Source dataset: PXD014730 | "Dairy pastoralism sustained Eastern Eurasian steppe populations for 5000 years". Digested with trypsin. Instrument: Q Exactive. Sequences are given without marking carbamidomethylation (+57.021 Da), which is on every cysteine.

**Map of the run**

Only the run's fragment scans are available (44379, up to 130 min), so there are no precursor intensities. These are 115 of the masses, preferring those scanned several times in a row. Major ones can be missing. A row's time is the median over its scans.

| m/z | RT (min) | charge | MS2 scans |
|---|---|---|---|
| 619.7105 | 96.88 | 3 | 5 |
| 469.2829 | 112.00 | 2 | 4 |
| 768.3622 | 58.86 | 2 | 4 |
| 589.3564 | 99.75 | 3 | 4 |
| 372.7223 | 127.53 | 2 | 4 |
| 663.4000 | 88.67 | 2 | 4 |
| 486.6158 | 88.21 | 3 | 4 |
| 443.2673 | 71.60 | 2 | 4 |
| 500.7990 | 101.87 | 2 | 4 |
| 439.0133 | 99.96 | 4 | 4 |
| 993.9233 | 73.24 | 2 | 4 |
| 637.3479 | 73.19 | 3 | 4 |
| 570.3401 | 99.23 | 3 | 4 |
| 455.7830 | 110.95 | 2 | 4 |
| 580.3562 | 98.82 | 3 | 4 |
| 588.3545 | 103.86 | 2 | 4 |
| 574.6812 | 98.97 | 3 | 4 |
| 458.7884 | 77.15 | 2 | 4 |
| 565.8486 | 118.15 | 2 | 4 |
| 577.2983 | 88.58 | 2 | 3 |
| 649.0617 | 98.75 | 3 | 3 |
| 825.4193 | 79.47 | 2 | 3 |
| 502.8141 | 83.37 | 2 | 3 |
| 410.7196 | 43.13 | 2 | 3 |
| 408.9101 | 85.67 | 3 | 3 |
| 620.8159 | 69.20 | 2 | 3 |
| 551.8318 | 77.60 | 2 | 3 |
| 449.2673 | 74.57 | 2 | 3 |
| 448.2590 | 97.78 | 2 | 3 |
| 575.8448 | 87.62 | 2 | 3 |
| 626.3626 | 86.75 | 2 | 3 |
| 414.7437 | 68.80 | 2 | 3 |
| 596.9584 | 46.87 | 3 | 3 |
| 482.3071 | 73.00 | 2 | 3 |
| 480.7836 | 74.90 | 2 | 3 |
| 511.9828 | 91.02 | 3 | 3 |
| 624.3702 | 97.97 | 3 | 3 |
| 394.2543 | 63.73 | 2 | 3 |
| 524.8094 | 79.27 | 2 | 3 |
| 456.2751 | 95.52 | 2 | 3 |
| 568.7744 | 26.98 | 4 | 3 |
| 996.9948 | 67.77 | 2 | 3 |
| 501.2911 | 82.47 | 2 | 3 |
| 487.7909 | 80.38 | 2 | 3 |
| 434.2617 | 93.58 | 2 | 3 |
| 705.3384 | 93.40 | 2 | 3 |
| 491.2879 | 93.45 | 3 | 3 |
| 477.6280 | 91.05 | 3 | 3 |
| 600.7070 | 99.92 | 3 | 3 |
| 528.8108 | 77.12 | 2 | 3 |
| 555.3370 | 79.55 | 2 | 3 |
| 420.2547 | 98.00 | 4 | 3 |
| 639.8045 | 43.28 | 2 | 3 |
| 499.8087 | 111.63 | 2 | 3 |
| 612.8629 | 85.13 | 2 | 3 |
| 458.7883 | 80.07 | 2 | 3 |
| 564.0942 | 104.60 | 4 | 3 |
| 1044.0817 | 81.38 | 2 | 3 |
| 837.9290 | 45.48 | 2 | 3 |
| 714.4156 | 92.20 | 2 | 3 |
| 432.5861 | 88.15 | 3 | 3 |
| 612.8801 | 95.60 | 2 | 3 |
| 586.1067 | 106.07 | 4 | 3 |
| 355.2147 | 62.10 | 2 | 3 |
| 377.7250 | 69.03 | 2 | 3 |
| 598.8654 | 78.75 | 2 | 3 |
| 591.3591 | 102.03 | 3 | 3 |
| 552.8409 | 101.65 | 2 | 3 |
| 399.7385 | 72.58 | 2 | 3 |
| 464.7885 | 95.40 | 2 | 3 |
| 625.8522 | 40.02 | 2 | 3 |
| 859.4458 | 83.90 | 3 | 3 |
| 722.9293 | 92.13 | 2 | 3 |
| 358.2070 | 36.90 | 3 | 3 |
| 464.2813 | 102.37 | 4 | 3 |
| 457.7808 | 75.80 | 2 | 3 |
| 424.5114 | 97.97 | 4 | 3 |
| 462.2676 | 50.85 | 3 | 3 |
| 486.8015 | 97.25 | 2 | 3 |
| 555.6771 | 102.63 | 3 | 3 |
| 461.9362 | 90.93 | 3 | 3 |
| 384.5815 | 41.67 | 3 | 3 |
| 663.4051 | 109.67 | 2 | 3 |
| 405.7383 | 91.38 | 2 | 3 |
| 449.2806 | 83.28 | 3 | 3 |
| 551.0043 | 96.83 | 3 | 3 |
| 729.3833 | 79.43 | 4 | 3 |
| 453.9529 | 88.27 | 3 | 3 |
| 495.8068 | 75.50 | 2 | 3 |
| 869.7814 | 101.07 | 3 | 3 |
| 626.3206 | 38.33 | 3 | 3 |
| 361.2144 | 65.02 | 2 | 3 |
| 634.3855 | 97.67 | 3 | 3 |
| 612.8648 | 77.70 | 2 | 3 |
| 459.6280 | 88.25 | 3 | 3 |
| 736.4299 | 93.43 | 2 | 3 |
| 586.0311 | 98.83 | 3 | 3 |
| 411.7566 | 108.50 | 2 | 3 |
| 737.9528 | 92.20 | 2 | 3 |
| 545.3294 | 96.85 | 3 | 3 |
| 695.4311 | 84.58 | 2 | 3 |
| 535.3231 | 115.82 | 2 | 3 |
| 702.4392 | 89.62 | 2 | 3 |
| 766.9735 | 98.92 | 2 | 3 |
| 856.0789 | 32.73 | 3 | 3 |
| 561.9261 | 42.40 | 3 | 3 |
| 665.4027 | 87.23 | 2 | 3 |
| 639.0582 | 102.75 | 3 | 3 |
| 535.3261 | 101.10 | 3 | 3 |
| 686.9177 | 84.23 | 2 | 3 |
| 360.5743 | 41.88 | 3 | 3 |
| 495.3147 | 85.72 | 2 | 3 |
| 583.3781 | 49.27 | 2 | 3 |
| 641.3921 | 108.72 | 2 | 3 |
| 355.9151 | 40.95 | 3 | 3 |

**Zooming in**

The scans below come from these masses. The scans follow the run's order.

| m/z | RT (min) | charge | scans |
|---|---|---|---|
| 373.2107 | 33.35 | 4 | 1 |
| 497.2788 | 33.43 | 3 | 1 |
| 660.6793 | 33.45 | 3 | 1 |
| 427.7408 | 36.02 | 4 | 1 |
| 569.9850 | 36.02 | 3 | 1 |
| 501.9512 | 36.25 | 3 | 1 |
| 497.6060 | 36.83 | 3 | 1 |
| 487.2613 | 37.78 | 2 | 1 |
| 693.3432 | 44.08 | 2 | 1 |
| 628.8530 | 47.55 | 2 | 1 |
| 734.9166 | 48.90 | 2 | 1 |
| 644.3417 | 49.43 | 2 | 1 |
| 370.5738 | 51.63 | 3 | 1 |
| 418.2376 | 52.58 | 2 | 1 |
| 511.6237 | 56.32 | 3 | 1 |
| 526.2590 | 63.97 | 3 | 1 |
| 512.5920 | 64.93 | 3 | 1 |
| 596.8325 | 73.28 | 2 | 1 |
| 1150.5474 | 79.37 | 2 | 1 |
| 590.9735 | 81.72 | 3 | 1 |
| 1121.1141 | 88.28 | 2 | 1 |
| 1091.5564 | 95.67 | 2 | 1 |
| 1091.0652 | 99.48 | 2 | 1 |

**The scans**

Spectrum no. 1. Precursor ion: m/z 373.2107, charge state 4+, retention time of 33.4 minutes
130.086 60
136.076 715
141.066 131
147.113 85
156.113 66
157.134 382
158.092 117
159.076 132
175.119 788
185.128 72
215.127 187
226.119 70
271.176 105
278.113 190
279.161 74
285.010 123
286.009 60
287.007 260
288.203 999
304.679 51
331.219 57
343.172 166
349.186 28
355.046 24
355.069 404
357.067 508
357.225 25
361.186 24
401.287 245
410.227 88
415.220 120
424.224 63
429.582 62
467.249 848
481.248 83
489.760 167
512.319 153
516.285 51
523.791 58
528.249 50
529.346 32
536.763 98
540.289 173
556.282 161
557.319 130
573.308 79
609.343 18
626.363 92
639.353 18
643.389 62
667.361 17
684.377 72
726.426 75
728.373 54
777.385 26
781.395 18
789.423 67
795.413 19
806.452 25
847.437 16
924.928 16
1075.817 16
Peak assignments: 136.076: Y immonium | 158.092: y_1-NH3 | 159.076: a_2 | 175.119: y_1 | 271.176: y_2-NH3 | 278.113: internal-YN | 288.203: y_2 | 343.172: b_3 | 401.287: y_3 | 415.220: b_7-H2O++ | 424.224: b_7++ | 481.248: b_8++ | 512.319: y_4-NH3 | 516.285: y_8-NH3++ | 529.346: y_4 | 536.763: b_9-NH3++ | 556.282: b_5 | 626.363: y_5-NH3 | 643.389: y_5 | 684.377: b_6 | 789.423: y_6-NH3 | 806.452: y_6 | 847.437: b_7
Putative peptide: GERVNKYNQLLR, probability 99%

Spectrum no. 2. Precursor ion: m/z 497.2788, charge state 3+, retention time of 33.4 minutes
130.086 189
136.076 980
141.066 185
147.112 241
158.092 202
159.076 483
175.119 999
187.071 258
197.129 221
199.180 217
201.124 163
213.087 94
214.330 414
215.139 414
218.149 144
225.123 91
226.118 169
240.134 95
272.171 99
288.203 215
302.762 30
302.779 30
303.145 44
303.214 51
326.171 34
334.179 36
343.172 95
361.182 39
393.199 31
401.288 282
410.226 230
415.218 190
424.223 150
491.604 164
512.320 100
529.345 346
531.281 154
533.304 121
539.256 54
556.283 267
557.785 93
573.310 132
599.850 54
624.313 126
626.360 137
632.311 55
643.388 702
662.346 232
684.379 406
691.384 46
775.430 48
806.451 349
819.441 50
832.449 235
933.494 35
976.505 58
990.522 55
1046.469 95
Same neutral mass as scan 1, in a different charge state and at about the same time. Recurring here: scan 1's b_6, b_7++, y_1, y_2, y_3, y_4, y_5 and y_6.
Peak assignments: 136.076: Y immonium | 158.092: y_1-NH3 | 159.076: a_2 | 175.119: y_1 | 187.071: b_2 | 288.203: y_2 | 334.179: b_6-NH3++ | 343.172: b_3 | 401.288: y_3 | 415.218: b_7-H2O++ | 424.223: b_7++ | 491.604: precursor-NH3+++ | 512.320: y_4-NH3 | 529.345: y_4 | 539.256: b_5-NH3 | 556.283: b_5 | 626.360: y_5-NH3 | 643.388: y_5 | 684.379: b_6 | 806.451: y_6
Putative peptide: GERVNKYNQLLR, probability 99%

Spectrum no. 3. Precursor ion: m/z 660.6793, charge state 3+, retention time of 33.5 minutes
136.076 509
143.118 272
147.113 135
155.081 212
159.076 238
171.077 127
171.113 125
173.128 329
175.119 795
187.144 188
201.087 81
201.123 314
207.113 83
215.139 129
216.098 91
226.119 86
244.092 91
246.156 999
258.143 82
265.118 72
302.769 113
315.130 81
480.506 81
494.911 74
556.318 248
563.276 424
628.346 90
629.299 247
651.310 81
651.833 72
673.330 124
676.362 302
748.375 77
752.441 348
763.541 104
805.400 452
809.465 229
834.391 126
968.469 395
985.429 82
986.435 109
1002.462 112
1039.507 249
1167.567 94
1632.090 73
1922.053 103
Peak assignments: 136.076: Y immonium | 175.119: y_1 | 187.144: internal-IT-CO | 201.087: internal-EA | 215.139: internal-IT | 216.098: internal-NE-CO | 244.092: internal-NE | 246.156: y_2 | 315.130: internal-NEA | 563.276: y_5 | 676.362: y_6 | 805.400: y_7 | 968.469: y_8 | 1039.507: y_9 | 1167.567: y_10
Putative peptide: KLNEAKQQAYEITTDAR at M+1, probability 95%

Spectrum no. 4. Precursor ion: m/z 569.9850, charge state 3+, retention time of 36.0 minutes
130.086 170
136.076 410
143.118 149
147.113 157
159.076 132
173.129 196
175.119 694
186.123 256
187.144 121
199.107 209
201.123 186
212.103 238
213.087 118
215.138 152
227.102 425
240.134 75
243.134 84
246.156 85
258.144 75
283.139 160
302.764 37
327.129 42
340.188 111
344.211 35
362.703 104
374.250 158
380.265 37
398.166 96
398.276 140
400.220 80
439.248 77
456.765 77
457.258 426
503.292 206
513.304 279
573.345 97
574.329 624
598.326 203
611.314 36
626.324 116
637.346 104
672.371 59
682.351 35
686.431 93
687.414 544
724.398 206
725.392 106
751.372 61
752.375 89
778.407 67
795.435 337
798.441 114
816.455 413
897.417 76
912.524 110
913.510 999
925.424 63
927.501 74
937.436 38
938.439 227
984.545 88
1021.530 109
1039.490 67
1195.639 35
Peak assignments: 143.118: a_2 | 175.119: y_1 | 186.123: internal-GK | 199.107: internal-PE-CO | 212.103: internal-PN | 213.087: internal-DP | 215.138: internal-EI-CO | 227.102: internal-PE | 243.134: internal-EI | 283.139: internal-PNA | 327.129: internal-DPN | 340.188: internal-PEI | 344.211: y_6++ | 362.703: b_7++ | 374.250: y_3 | 380.265: b_4-H2O | 398.166: internal-DPNA | 398.276: b_4 | 400.220: y_7-NH3++ | 457.258: y_8++ | 503.292: y_4 | 513.304: b_5 | 574.329: y_5 | 598.326: y_11++ | 687.414: y_6 | 724.398: b_7 | 778.407: b_8-NH3 | 795.435: b_8 | 798.441: y_7-H2O | 816.455: y_7 | 913.510: y_8 | 984.545: y_9 | 1021.530: b_10 | 1195.639: y_11
Putative peptide: LGKVDPNAPEIAEAKR, probability 99%

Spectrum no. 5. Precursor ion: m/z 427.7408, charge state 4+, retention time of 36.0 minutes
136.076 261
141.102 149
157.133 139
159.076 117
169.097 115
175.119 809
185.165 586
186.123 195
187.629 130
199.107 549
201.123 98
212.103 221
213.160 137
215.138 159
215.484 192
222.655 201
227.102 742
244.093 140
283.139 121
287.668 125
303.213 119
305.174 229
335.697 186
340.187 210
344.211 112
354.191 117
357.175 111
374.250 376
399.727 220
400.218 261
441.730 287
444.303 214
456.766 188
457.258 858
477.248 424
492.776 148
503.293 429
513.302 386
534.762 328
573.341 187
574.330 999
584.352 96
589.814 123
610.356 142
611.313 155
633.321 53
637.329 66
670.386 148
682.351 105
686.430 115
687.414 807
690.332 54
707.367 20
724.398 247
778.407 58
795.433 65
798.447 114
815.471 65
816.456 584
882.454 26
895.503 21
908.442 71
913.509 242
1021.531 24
Same neutral mass as scan 4, in a different charge state and at about the same time. The peaks in common include scan 4's y_3, y_4, y_5, y_6, y_6++, y_7, y_8 and y_8++.
Peak assignments: 141.102: b_3-H2O++ | 169.097: internal-AP | 175.119: y_1 | 186.123: internal-GK | 187.629: y_3++ | 199.107: internal-PE-CO | 212.103: internal-PN | 227.102: internal-PE | 283.139: internal-PNA | 287.668: y_5++ | 303.213: y_2 | 305.174: y_8+++ | 335.697: y_6-NH3++ | 340.187: internal-PEI | 344.211: y_6++ | 354.191: b_7-NH3++ | 374.250: y_3 | 399.727: y_7-H2O++ | 400.218: y_7-NH3++ | 457.258: y_8++ | 492.776: y_9++ | 503.293: y_4 | 513.302: b_5 | 574.330: y_5 | 589.814: y_11-NH3++ | 610.356: b_6 | 670.386: y_6-NH3 | 687.414: y_6 | 707.367: b_7-NH3 | 724.398: b_7 | 778.407: b_8-NH3 | 795.433: b_8 | 798.447: y_7-H2O | 816.456: y_7 | 895.503: y_8-H2O | 913.509: y_8 | 1021.531: b_10
Putative peptide: LGKVDPNAPEIAEAKR, probability 99%

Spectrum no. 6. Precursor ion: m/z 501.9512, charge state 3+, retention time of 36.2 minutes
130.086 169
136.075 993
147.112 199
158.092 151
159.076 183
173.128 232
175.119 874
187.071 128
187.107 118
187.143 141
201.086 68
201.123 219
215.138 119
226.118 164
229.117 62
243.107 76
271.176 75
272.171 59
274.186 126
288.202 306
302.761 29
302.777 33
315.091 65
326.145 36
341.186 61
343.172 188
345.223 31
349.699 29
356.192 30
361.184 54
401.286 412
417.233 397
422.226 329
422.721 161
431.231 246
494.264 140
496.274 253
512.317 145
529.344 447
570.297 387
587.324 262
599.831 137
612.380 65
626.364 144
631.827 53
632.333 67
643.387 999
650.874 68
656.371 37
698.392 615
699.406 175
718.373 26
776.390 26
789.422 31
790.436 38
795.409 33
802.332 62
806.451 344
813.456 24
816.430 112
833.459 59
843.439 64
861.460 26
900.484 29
Peak assignments: 136.075: Y immonium | 158.092: y_1-NH3 | 159.076: a_2 | 175.119: y_1 | 187.071: b_2 | 243.107: internal-NQ | 271.176: y_2-NH3 | 288.202: y_2 | 326.145: b_3-NH3 | 341.186: b_6-NH3++ | 343.172: b_3 | 349.699: b_6++ | 356.192: internal-NQL | 401.286: y_3 | 422.226: b_7-H2O++ | 422.721: b_7-NH3++ | 431.231: b_7++ | 496.274: precursor-NH3+++ | 512.317: y_4-NH3 | 529.344: y_4 | 626.364: y_5-NH3 | 643.387: y_5 | 650.874: y_10-NH3++ | 698.392: b_6 | 789.422: y_6-NH3 | 806.451: y_6 | 833.459: a_7 | 843.439: b_7-H2O | 861.460: b_7
Putative peptide: GERVNK[+14.0157]YNQLLR, probability 35% / GE[+14.0157]RVNKYNQLLR, probability 10% / GER[+14.0157]VNKYNQLLR, probability 10%
Positional isomers that this scan does not fully resolve.

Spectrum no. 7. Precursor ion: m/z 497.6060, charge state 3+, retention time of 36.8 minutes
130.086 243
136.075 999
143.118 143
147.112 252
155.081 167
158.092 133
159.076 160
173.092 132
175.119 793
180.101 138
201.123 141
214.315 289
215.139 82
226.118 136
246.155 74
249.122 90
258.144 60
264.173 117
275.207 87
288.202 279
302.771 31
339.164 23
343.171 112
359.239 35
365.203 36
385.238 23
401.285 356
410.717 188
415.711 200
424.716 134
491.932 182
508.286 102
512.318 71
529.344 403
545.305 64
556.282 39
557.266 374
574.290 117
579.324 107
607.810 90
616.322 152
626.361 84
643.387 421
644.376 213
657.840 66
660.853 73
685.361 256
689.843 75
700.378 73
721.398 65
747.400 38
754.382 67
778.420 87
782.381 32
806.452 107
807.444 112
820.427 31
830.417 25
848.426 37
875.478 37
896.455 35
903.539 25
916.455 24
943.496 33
Compared with scan 2, the neutral mass is about 0.98 Da heavier. The peaks in common include that scan's b_3, y_1, y_2, y_3, y_4, y_5 and y_6. Moved by the same mass, divided by the ion's charge: that scan's b_5 to 557.266, b_6 to 685.361, b_7++ to 424.716.
Peak assignments: 136.075: Y immonium | 158.092: y_1-NH3 | 159.076: a_2 | 175.119: y_1 | 288.202: y_2 | 343.171: b_3 | 401.285: y_3 | 415.711: b_7-H2O++ | 424.716: b_7++ | 491.932: precursor-NH3+++ | 512.318: y_4-NH3 | 529.344: y_4 | 557.266: b_5 | 626.361: y_5-NH3 | 643.387: y_5 | 685.361: b_6 | 806.452: y_6 | 820.427: a_7 | 830.417: b_7-H2O | 848.426: b_7
Putative peptide: GERVN[+0.9840]KYNQLLR, probability 95%

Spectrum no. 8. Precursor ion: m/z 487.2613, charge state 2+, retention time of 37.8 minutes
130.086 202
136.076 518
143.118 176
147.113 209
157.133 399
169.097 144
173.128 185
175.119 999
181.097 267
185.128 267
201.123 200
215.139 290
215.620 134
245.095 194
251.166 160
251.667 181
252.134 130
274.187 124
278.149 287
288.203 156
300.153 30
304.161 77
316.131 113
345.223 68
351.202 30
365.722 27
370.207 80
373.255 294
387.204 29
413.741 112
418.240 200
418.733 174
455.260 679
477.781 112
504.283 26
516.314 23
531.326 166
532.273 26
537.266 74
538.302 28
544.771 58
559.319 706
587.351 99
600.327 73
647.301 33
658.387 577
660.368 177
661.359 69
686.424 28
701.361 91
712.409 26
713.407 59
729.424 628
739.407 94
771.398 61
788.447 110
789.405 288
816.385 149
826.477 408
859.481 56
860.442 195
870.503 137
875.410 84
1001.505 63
Peak assignments: 175.119: y_1 | 181.097: b_2-CH4SO | 245.095: b_2 | 252.134: b_3-CH4SO | 274.187: y_2 | 316.131: b_3 | 351.202: b_4-CH4SO | 373.255: y_3 | 413.741: y_8++ | 455.260: precursor-CH4SO++ | 537.266: b_6-CH4SO | 559.319: y_5 | 658.387: y_6 | 729.424: y_7 | 826.477: y_8
Putative peptide: M[+15.9949]PAVADVVR, probability 99%

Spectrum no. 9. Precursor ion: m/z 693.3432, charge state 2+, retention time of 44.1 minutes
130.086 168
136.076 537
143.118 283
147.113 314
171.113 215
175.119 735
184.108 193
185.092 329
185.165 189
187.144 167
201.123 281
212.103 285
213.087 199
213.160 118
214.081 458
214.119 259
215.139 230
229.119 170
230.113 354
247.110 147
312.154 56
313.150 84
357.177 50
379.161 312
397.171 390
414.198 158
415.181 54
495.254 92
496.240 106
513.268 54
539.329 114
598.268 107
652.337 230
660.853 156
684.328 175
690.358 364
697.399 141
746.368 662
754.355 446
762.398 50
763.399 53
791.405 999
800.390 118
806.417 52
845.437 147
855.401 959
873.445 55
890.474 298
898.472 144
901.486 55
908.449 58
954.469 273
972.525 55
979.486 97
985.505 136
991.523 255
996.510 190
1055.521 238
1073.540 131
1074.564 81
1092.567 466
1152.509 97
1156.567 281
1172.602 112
Peak assignments: 175.119: y_1 | 212.103: b_2-H2O | 213.087: b_2-NH3 | 230.113: b_2 | 313.150: b_3-H2O | 414.198: b_4-H2O | 415.181: b_4-NH3 | 513.268: b_5-H2O | 598.268: y_4 | 684.328: precursor-H2O++ | 690.358: y_6-CH4SO | 754.355: y_6 | 791.405: y_7-CH4SO | 855.401: y_7 | 890.474: y_8-CH4SO | 954.469: y_8 | 991.523: y_9-CH4SO | 1055.521: y_9 | 1092.567: y_10-CH4SO | 1156.567: y_10
Putative peptide: QTTTVTGVEM[+15.9949]FR, probability 99%

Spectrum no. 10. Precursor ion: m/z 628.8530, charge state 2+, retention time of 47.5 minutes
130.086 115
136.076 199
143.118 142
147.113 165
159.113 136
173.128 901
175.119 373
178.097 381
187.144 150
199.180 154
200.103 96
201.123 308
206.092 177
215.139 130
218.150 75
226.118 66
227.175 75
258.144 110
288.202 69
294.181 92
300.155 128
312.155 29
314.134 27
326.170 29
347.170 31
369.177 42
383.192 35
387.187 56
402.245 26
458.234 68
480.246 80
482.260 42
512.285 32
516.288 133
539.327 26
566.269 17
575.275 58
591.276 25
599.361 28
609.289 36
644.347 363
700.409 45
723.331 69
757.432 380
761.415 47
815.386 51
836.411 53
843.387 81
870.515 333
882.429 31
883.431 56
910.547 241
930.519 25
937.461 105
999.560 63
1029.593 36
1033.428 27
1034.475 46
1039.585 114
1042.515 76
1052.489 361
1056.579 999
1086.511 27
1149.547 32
Peak assignments: 173.128: a_2 | 175.119: y_1 | 199.180: internal-LI-CO | 201.123: b_2 | 227.175: internal-LI | 258.144: b_3 | 300.155: internal-GEL | 369.177: b_4-H2O | 387.187: b_4 | 402.245: y_3 | 482.260: b_5-H2O | 516.288: y_4 | 644.347: y_5 | 757.432: y_6 | 870.515: y_7 | 999.560: y_8 | 1056.579: y_9
Putative peptide: TVGELIQNQVR, probability 99%

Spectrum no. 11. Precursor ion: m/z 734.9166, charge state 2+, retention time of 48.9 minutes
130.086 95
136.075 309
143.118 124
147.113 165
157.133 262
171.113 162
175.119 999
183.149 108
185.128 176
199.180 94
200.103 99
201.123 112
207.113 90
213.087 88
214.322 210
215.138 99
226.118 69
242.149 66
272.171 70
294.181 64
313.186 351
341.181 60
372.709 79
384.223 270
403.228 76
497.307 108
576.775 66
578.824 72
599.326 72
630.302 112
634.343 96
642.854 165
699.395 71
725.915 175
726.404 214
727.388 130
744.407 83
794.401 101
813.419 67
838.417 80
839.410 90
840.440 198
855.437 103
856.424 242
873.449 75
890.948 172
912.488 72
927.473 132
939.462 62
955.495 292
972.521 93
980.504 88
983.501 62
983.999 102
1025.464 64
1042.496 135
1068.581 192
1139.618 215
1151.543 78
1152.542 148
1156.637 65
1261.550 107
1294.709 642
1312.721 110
Peak assignments: 157.133: a_2 | 175.119: y_1 | 185.128: b_2 | 200.103: internal-QA | 242.149: internal-LQ | 313.186: b_3 | 372.709: y_6++ | 384.223: b_4 | 403.228: y_3 | 497.307: b_5 | 578.824: y_10++ | 599.326: y_5-NH3 | 634.343: y_11-NH3++ | 642.854: y_11++ | 699.395: y_12++ | 725.915: precursor-H2O++ | 726.404: precursor-NH3++ | 727.388: y_6-NH3 | 744.407: y_6 | 855.437: y_7-H2O | 856.424: y_7-NH3 | 873.449: y_7 | 955.495: y_8-NH3 | 972.521: y_8 | 1068.581: y_9-NH3 | 1139.618: y_10-NH3 | 1156.637: y_10 | 1294.709: b_12
Putative peptide: ALQALVEQGRLDR, probability 99%

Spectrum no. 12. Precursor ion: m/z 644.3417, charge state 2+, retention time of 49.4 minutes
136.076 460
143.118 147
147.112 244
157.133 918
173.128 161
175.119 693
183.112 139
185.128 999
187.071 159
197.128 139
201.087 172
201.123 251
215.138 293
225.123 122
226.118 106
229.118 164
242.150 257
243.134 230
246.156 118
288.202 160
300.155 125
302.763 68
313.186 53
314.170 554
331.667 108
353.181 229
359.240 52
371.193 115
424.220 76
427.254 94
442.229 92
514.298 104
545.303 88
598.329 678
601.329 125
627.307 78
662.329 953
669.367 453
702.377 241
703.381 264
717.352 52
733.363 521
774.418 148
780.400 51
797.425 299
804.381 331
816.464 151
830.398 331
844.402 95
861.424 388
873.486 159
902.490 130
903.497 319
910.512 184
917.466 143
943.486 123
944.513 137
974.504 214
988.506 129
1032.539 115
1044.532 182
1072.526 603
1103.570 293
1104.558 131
Peak assignments: 157.133: a_2 | 175.119: y_1 | 185.128: b_2 | 226.118: internal-APG | 246.156: y_2 | 313.186: internal-LQA | 314.170: b_3 | 331.667: y_6++ | 353.181: internal-ELQ-H2O | 371.193: internal-ELQ | 427.254: b_4 | 442.229: internal-ELQA | 662.329: y_6 | 733.363: y_7 | 844.402: y_8-NH3 | 861.424: y_8 | 974.504: y_9
Putative peptide: ALELQAPGVM[+31.9898]AR, probability 60% / ALELQAPGVM[+15.9949]SR, probability 25%
Different peptides fit this precursor.

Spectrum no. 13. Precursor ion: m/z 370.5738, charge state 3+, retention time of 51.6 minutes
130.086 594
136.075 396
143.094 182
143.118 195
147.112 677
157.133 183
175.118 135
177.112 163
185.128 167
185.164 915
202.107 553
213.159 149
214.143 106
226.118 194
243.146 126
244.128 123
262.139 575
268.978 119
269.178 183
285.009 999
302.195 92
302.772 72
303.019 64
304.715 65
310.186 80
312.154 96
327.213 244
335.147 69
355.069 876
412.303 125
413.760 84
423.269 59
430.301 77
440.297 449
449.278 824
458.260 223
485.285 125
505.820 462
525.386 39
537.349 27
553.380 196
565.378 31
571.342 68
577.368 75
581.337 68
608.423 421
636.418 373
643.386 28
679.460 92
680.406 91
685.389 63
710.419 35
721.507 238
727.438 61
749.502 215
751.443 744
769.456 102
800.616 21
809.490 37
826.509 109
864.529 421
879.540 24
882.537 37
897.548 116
Peak assignments: 130.086: y_1-NH3 | 147.112: y_1 | 185.164: a_2 | 213.159: b_2 | 244.128: y_2-H2O | 262.139: y_2 | 312.154: internal-PVD | 327.213: internal-AVR | 413.760: y_7++ | 440.297: internal-LAVR | 449.278: y_8++ | 458.260: y_4 | 505.820: y_9++ | 571.342: y_5 | 710.419: y_6-NH3 | 721.507: a_7 | 727.438: y_6 | 749.502: b_7 | 809.490: y_7-NH3 | 826.509: y_7 | 879.540: y_8-H2O | 897.548: y_8
Putative peptide: VLAVRIPVDK, probability 99%

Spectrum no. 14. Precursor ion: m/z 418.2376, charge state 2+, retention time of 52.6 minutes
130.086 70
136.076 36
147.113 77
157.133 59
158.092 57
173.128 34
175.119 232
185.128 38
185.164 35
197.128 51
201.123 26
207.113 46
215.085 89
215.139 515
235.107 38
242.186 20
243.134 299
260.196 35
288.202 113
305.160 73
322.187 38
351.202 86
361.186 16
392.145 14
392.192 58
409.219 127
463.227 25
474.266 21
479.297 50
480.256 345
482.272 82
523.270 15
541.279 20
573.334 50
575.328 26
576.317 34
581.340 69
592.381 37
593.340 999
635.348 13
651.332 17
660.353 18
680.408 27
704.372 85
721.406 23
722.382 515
Peak assignments: 157.133: internal-LA-CO | 158.092: y_1-NH3 | 175.119: y_1 | 185.128: internal-LA | 207.113: internal-SF-CO | 215.139: a_2 | 235.107: internal-SF | 243.134: b_2 | 305.160: y_2-NH3 | 322.187: y_2 | 392.192: y_3-NH3 | 409.219: y_3 | 463.227: y_4-NH3 | 480.256: y_4 | 575.328: y_5-H2O | 576.317: y_5-NH3 | 593.340: y_5 | 704.372: y_6-H2O | 722.382: y_6
Putative peptide: IELASFR, probability 98%

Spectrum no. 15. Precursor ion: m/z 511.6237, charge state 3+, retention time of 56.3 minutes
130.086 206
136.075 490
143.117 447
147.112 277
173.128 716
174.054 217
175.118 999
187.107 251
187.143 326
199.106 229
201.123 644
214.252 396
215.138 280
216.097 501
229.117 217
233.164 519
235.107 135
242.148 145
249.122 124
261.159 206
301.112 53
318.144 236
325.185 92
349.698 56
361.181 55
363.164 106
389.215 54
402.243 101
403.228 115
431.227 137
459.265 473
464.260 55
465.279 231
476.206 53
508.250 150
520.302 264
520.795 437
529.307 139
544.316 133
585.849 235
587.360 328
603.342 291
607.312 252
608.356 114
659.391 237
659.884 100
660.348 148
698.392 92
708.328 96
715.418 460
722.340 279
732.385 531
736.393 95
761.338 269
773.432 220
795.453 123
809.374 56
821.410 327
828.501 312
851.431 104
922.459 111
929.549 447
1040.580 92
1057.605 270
Peak assignments: 175.118: y_1 | 216.097: b_2 | 349.698: y_6-NH3++ | 363.164: b_3 | 389.215: internal-FLQ | 402.243: y_3 | 459.265: y_4 | 465.279: y_8++ | 520.302: y_9-H2O++ | 520.795: y_9-NH3++ | 529.307: y_9++ | 585.849: y_10++ | 587.360: y_5 | 698.392: y_6-NH3 | 715.418: y_6 | 828.501: y_7 | 929.549: y_8 | 1040.580: y_9-NH3 | 1057.605: y_9
Putative peptide: TNFLQTLQKGQVR, probability 99%

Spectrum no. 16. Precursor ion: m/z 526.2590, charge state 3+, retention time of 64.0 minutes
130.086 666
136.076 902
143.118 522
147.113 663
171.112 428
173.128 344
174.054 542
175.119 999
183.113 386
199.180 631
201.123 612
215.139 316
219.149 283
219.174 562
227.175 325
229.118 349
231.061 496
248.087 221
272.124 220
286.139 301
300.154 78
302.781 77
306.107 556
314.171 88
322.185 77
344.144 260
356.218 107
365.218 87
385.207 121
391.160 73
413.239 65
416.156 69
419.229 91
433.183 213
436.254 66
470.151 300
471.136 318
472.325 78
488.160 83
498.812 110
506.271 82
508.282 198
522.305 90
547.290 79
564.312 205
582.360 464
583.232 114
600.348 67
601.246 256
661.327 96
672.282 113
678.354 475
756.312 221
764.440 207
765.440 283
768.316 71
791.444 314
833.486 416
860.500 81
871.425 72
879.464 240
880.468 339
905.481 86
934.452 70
Peak assignments: 130.086: y_1-NH3 | 147.113: y_1 | 300.154: internal-DLA | 344.144: internal-DDL | 419.229: y_3-NH3 | 433.183: internal-NQW[+3.9949] | 436.254: y_3 | 470.151: b_4-H2O | 471.136: b_4-NH3 | 488.160: b_4 | 547.290: y_4-NH3 | 564.312: y_4 | 583.232: b_5-H2O | 601.246: b_5 | 661.327: y_5-NH3 | 672.282: b_6 | 678.354: y_5 | 768.316: b_7-H2O | 791.444: y_6 | 905.481: y_7
Putative peptide: QEDDLANINQW[+3.9949]VK, probability 90%

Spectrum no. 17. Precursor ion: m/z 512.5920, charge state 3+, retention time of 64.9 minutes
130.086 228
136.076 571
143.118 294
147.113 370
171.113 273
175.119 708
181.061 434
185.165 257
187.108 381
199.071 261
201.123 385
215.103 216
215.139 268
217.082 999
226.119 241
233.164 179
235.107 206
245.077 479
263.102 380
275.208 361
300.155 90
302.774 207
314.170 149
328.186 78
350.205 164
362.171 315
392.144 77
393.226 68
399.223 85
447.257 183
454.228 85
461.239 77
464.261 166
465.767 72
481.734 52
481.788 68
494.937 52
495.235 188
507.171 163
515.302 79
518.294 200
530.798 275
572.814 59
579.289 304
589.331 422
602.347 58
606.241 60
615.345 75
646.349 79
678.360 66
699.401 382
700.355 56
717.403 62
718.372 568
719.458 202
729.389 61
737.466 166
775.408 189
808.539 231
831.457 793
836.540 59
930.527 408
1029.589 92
Peak assignments: 130.086: y_1-NH3 | 147.113: y_1 | 217.082: a_2 | 245.077: b_2 | 275.208: y_2 | 314.170: internal-DVV | 362.171: internal-FDV | 392.144: b_3 | 461.239: internal-FDVV | 465.767: y_9++ | 507.171: b_4 | 515.302: y_10++ | 572.814: y_11++ | 589.331: y_6 | 606.241: b_5 | 646.349: y_12++ | 700.355: y_7-H2O | 718.372: y_7 | 831.457: y_8 | 930.527: y_9 | 1029.589: y_10
Putative peptide: DEFDVVLEDAGAKK, probability 99%

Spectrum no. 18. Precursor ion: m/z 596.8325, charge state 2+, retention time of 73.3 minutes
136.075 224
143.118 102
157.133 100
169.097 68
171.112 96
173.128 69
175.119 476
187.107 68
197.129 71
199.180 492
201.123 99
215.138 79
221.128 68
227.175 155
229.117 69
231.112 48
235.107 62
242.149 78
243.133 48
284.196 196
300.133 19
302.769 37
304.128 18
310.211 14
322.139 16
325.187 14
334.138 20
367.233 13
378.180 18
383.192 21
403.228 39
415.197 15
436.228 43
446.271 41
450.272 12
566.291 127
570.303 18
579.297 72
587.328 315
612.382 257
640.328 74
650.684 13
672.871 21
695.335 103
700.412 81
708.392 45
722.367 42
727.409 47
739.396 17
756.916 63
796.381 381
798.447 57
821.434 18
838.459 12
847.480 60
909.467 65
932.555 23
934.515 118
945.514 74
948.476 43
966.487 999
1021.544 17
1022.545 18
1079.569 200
Peak assignments: 136.075: Y immonium | 143.118: internal-LG-CO | 171.112: internal-LG | 175.119: y_1 | 197.129: internal-LT-H2O | 199.180: a_2 | 201.123: internal-LD-CO | 215.138: internal-LT | 227.175: b_2 | 229.117: internal-LD | 284.196: b_3 | 403.228: y_3 | 566.291: y_4 | 695.335: y_5 | 796.381: y_6 | 909.467: y_7 | 948.476: y_8-H2O | 966.487: y_8 | 1079.569: y_9
Putative peptide: ILGLTEYLDR, probability 99%

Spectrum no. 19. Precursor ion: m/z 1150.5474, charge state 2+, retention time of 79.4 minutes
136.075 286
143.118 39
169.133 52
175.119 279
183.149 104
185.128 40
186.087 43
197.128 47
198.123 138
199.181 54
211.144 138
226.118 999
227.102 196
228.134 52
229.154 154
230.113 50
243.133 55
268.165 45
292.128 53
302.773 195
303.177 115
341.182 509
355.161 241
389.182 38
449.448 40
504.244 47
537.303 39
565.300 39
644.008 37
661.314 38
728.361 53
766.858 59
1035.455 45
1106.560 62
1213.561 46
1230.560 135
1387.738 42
Peak assignments: none
Putative peptide: no peptide assigned

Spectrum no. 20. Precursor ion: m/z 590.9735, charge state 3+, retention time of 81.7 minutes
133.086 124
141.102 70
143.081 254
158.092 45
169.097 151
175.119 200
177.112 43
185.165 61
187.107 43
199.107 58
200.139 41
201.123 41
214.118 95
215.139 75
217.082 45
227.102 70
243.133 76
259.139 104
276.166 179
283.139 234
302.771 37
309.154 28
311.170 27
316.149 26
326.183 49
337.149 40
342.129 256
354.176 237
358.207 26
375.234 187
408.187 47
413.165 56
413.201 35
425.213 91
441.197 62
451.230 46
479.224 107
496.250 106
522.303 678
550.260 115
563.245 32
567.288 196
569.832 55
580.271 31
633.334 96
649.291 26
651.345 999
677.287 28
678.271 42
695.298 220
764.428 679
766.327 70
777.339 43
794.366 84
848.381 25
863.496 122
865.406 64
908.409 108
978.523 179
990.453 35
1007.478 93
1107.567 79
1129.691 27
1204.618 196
Peak assignments: 141.102: internal-AP-CO | 143.081: b_2 | 158.092: y_1-NH3 | 169.097: internal-AP | 175.119: y_1 | 199.107: internal-PE-CO | 201.123: internal-VT | 214.118: b_3 | 215.139: internal-IE-CO | 227.102: internal-PE | 243.133: internal-IE | 259.139: y_2-NH3 | 276.166: y_2 | 283.139: internal-PAN | 311.170: b_4 | 342.129: internal-PED | 354.176: internal-APAN | 358.207: y_3-NH3 | 375.234: y_3 | 413.165: internal-APED | 441.197: internal-PEDV | 451.230: internal-PANAP | 479.224: b_6-NH3 | 496.250: b_6 | 522.303: y_4 | 550.260: b_7-NH3 | 567.288: b_7 | 580.271: internal-PANAPE | 633.334: y_5-H2O | 651.345: y_5 | 764.428: y_6 | 863.496: y_7 | 908.409: b_10 | 978.523: y_8 | 990.453: b_11-NH3 | 1007.478: b_11 | 1107.567: y_9 | 1204.618: y_10
Putative peptide: AAAPANAPEDVIEFVTR, probability 99%

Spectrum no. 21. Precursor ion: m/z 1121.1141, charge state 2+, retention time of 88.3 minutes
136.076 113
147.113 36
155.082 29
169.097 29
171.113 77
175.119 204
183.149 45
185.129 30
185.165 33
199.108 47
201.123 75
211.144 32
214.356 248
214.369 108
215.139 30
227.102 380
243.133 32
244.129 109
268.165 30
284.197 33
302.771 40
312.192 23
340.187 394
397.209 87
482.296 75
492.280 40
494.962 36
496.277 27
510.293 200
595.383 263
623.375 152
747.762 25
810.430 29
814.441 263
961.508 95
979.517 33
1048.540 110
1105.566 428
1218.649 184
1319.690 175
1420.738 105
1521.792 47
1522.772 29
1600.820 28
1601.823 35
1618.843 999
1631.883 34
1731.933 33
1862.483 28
Peak assignments: 171.113: b_2 | 175.119: y_1 | 183.149: internal-LP-CO | 199.108: internal-PT | 211.144: internal-LP | 215.139: internal-TI | 227.102: internal-PE | 243.133: internal-EL | 268.165: internal-GLP | 284.197: b_3 | 312.192: internal-LPT | 340.187: internal-LPE | 397.209: internal-GLPE | 482.296: a_5 | 492.280: b_5-H2O | 510.293: b_5 | 595.383: a_6 | 623.375: b_6 | 814.441: y_7 | 961.508: y_8 | 979.517: y_18++ | 1048.540: y_9 | 1105.566: y_10 | 1218.649: y_11 | 1319.690: y_12 | 1420.738: y_13 | 1521.792: y_14 | 1600.820: y_15-H2O | 1601.823: y_15-NH3 | 1618.843: y_15 | 1731.933: y_16
Putative peptide: LGLPELPTTTIGSFPQTAEIR, probability 99%

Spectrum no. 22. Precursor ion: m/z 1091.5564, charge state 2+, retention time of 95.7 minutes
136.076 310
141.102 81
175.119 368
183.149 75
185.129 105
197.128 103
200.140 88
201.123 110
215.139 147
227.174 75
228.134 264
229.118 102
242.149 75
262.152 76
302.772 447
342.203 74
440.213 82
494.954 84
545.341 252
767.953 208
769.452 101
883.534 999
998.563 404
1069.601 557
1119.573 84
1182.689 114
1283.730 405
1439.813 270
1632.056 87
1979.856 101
Peak assignments: 136.076: Y immonium | 175.119: y_1 | 185.129: internal-LA | 197.128: internal-TL-H2O | 201.123: internal-VT | 215.139: internal-TL | 227.174: internal-LL | 242.149: internal-LAG | 262.152: y_2 | 545.341: y_5 | 883.534: y_9 | 998.563: y_10 | 1069.601: y_11 | 1182.689: y_12 | 1283.730: y_13 | 1439.813: y_15
Putative peptide: STFGADYGVTLADGPLAGLLSR at M+1, probability 90%

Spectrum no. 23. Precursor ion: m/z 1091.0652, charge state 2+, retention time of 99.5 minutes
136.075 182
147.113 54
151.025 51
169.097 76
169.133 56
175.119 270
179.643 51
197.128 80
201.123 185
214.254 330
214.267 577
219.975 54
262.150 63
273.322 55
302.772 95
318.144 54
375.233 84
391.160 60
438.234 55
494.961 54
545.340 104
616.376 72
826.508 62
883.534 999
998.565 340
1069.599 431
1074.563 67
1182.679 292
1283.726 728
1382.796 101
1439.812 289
Peak assignments: 136.075: Y immonium | 175.119: y_1 | 201.123: internal-VT | 262.150: y_2 | 318.144: b_3-H2O | 375.233: y_3 | 391.160: internal-FGAD | 545.340: y_5 | 616.376: y_6 | 826.508: y_8 | 883.534: y_9 | 998.565: y_10 | 1069.599: y_11 | 1182.679: y_12 | 1283.726: y_13 | 1382.796: y_14 | 1439.812: y_15
Putative peptide: STFGADYGVTLADGPLAGLLSR, probability 99%

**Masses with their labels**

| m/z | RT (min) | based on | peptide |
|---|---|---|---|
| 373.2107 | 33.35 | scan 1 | GERVNKYNQLLR |
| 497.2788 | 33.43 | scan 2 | GERVNKYNQLLR |
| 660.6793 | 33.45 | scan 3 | KLNEAKQQAYEITTDAR at M+1 |
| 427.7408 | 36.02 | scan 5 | LGKVDPNAPEIAEAKR |
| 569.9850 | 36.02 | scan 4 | LGKVDPNAPEIAEAKR |
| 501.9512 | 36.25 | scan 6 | GERVNK[+14.0157]YNQLLR (only a guess) |
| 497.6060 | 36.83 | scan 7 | GERVN[+0.9840]KYNQLLR |
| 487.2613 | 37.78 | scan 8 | M[+15.9949]PAVADVVR |
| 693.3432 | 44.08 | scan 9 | QTTTVTGVEM[+15.9949]FR |
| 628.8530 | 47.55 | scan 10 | TVGELIQNQVR |
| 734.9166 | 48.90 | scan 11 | ALQALVEQGRLDR |
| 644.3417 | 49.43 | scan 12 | ALELQAPGVM[+31.9898]AR (uncertain) |
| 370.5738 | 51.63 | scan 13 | VLAVRIPVDK |
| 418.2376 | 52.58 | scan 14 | IELASFR |
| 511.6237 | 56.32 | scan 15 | TNFLQTLQKGQVR |
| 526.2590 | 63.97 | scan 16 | QEDDLANINQW[+3.9949]VK |
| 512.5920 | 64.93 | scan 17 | DEFDVVLEDAGAKK |
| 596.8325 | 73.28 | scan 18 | ILGLTEYLDR |
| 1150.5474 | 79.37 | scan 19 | unassigned |
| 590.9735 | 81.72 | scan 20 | AAAPANAPEDVIEFVTR |
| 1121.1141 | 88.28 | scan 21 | LGLPELPTTTIGSFPQTAEIR |
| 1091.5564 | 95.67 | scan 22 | STFGADYGVTLADGPLAGLLSR at M+1 |
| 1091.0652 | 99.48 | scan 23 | STFGADYGVTLADGPLAGLLSR |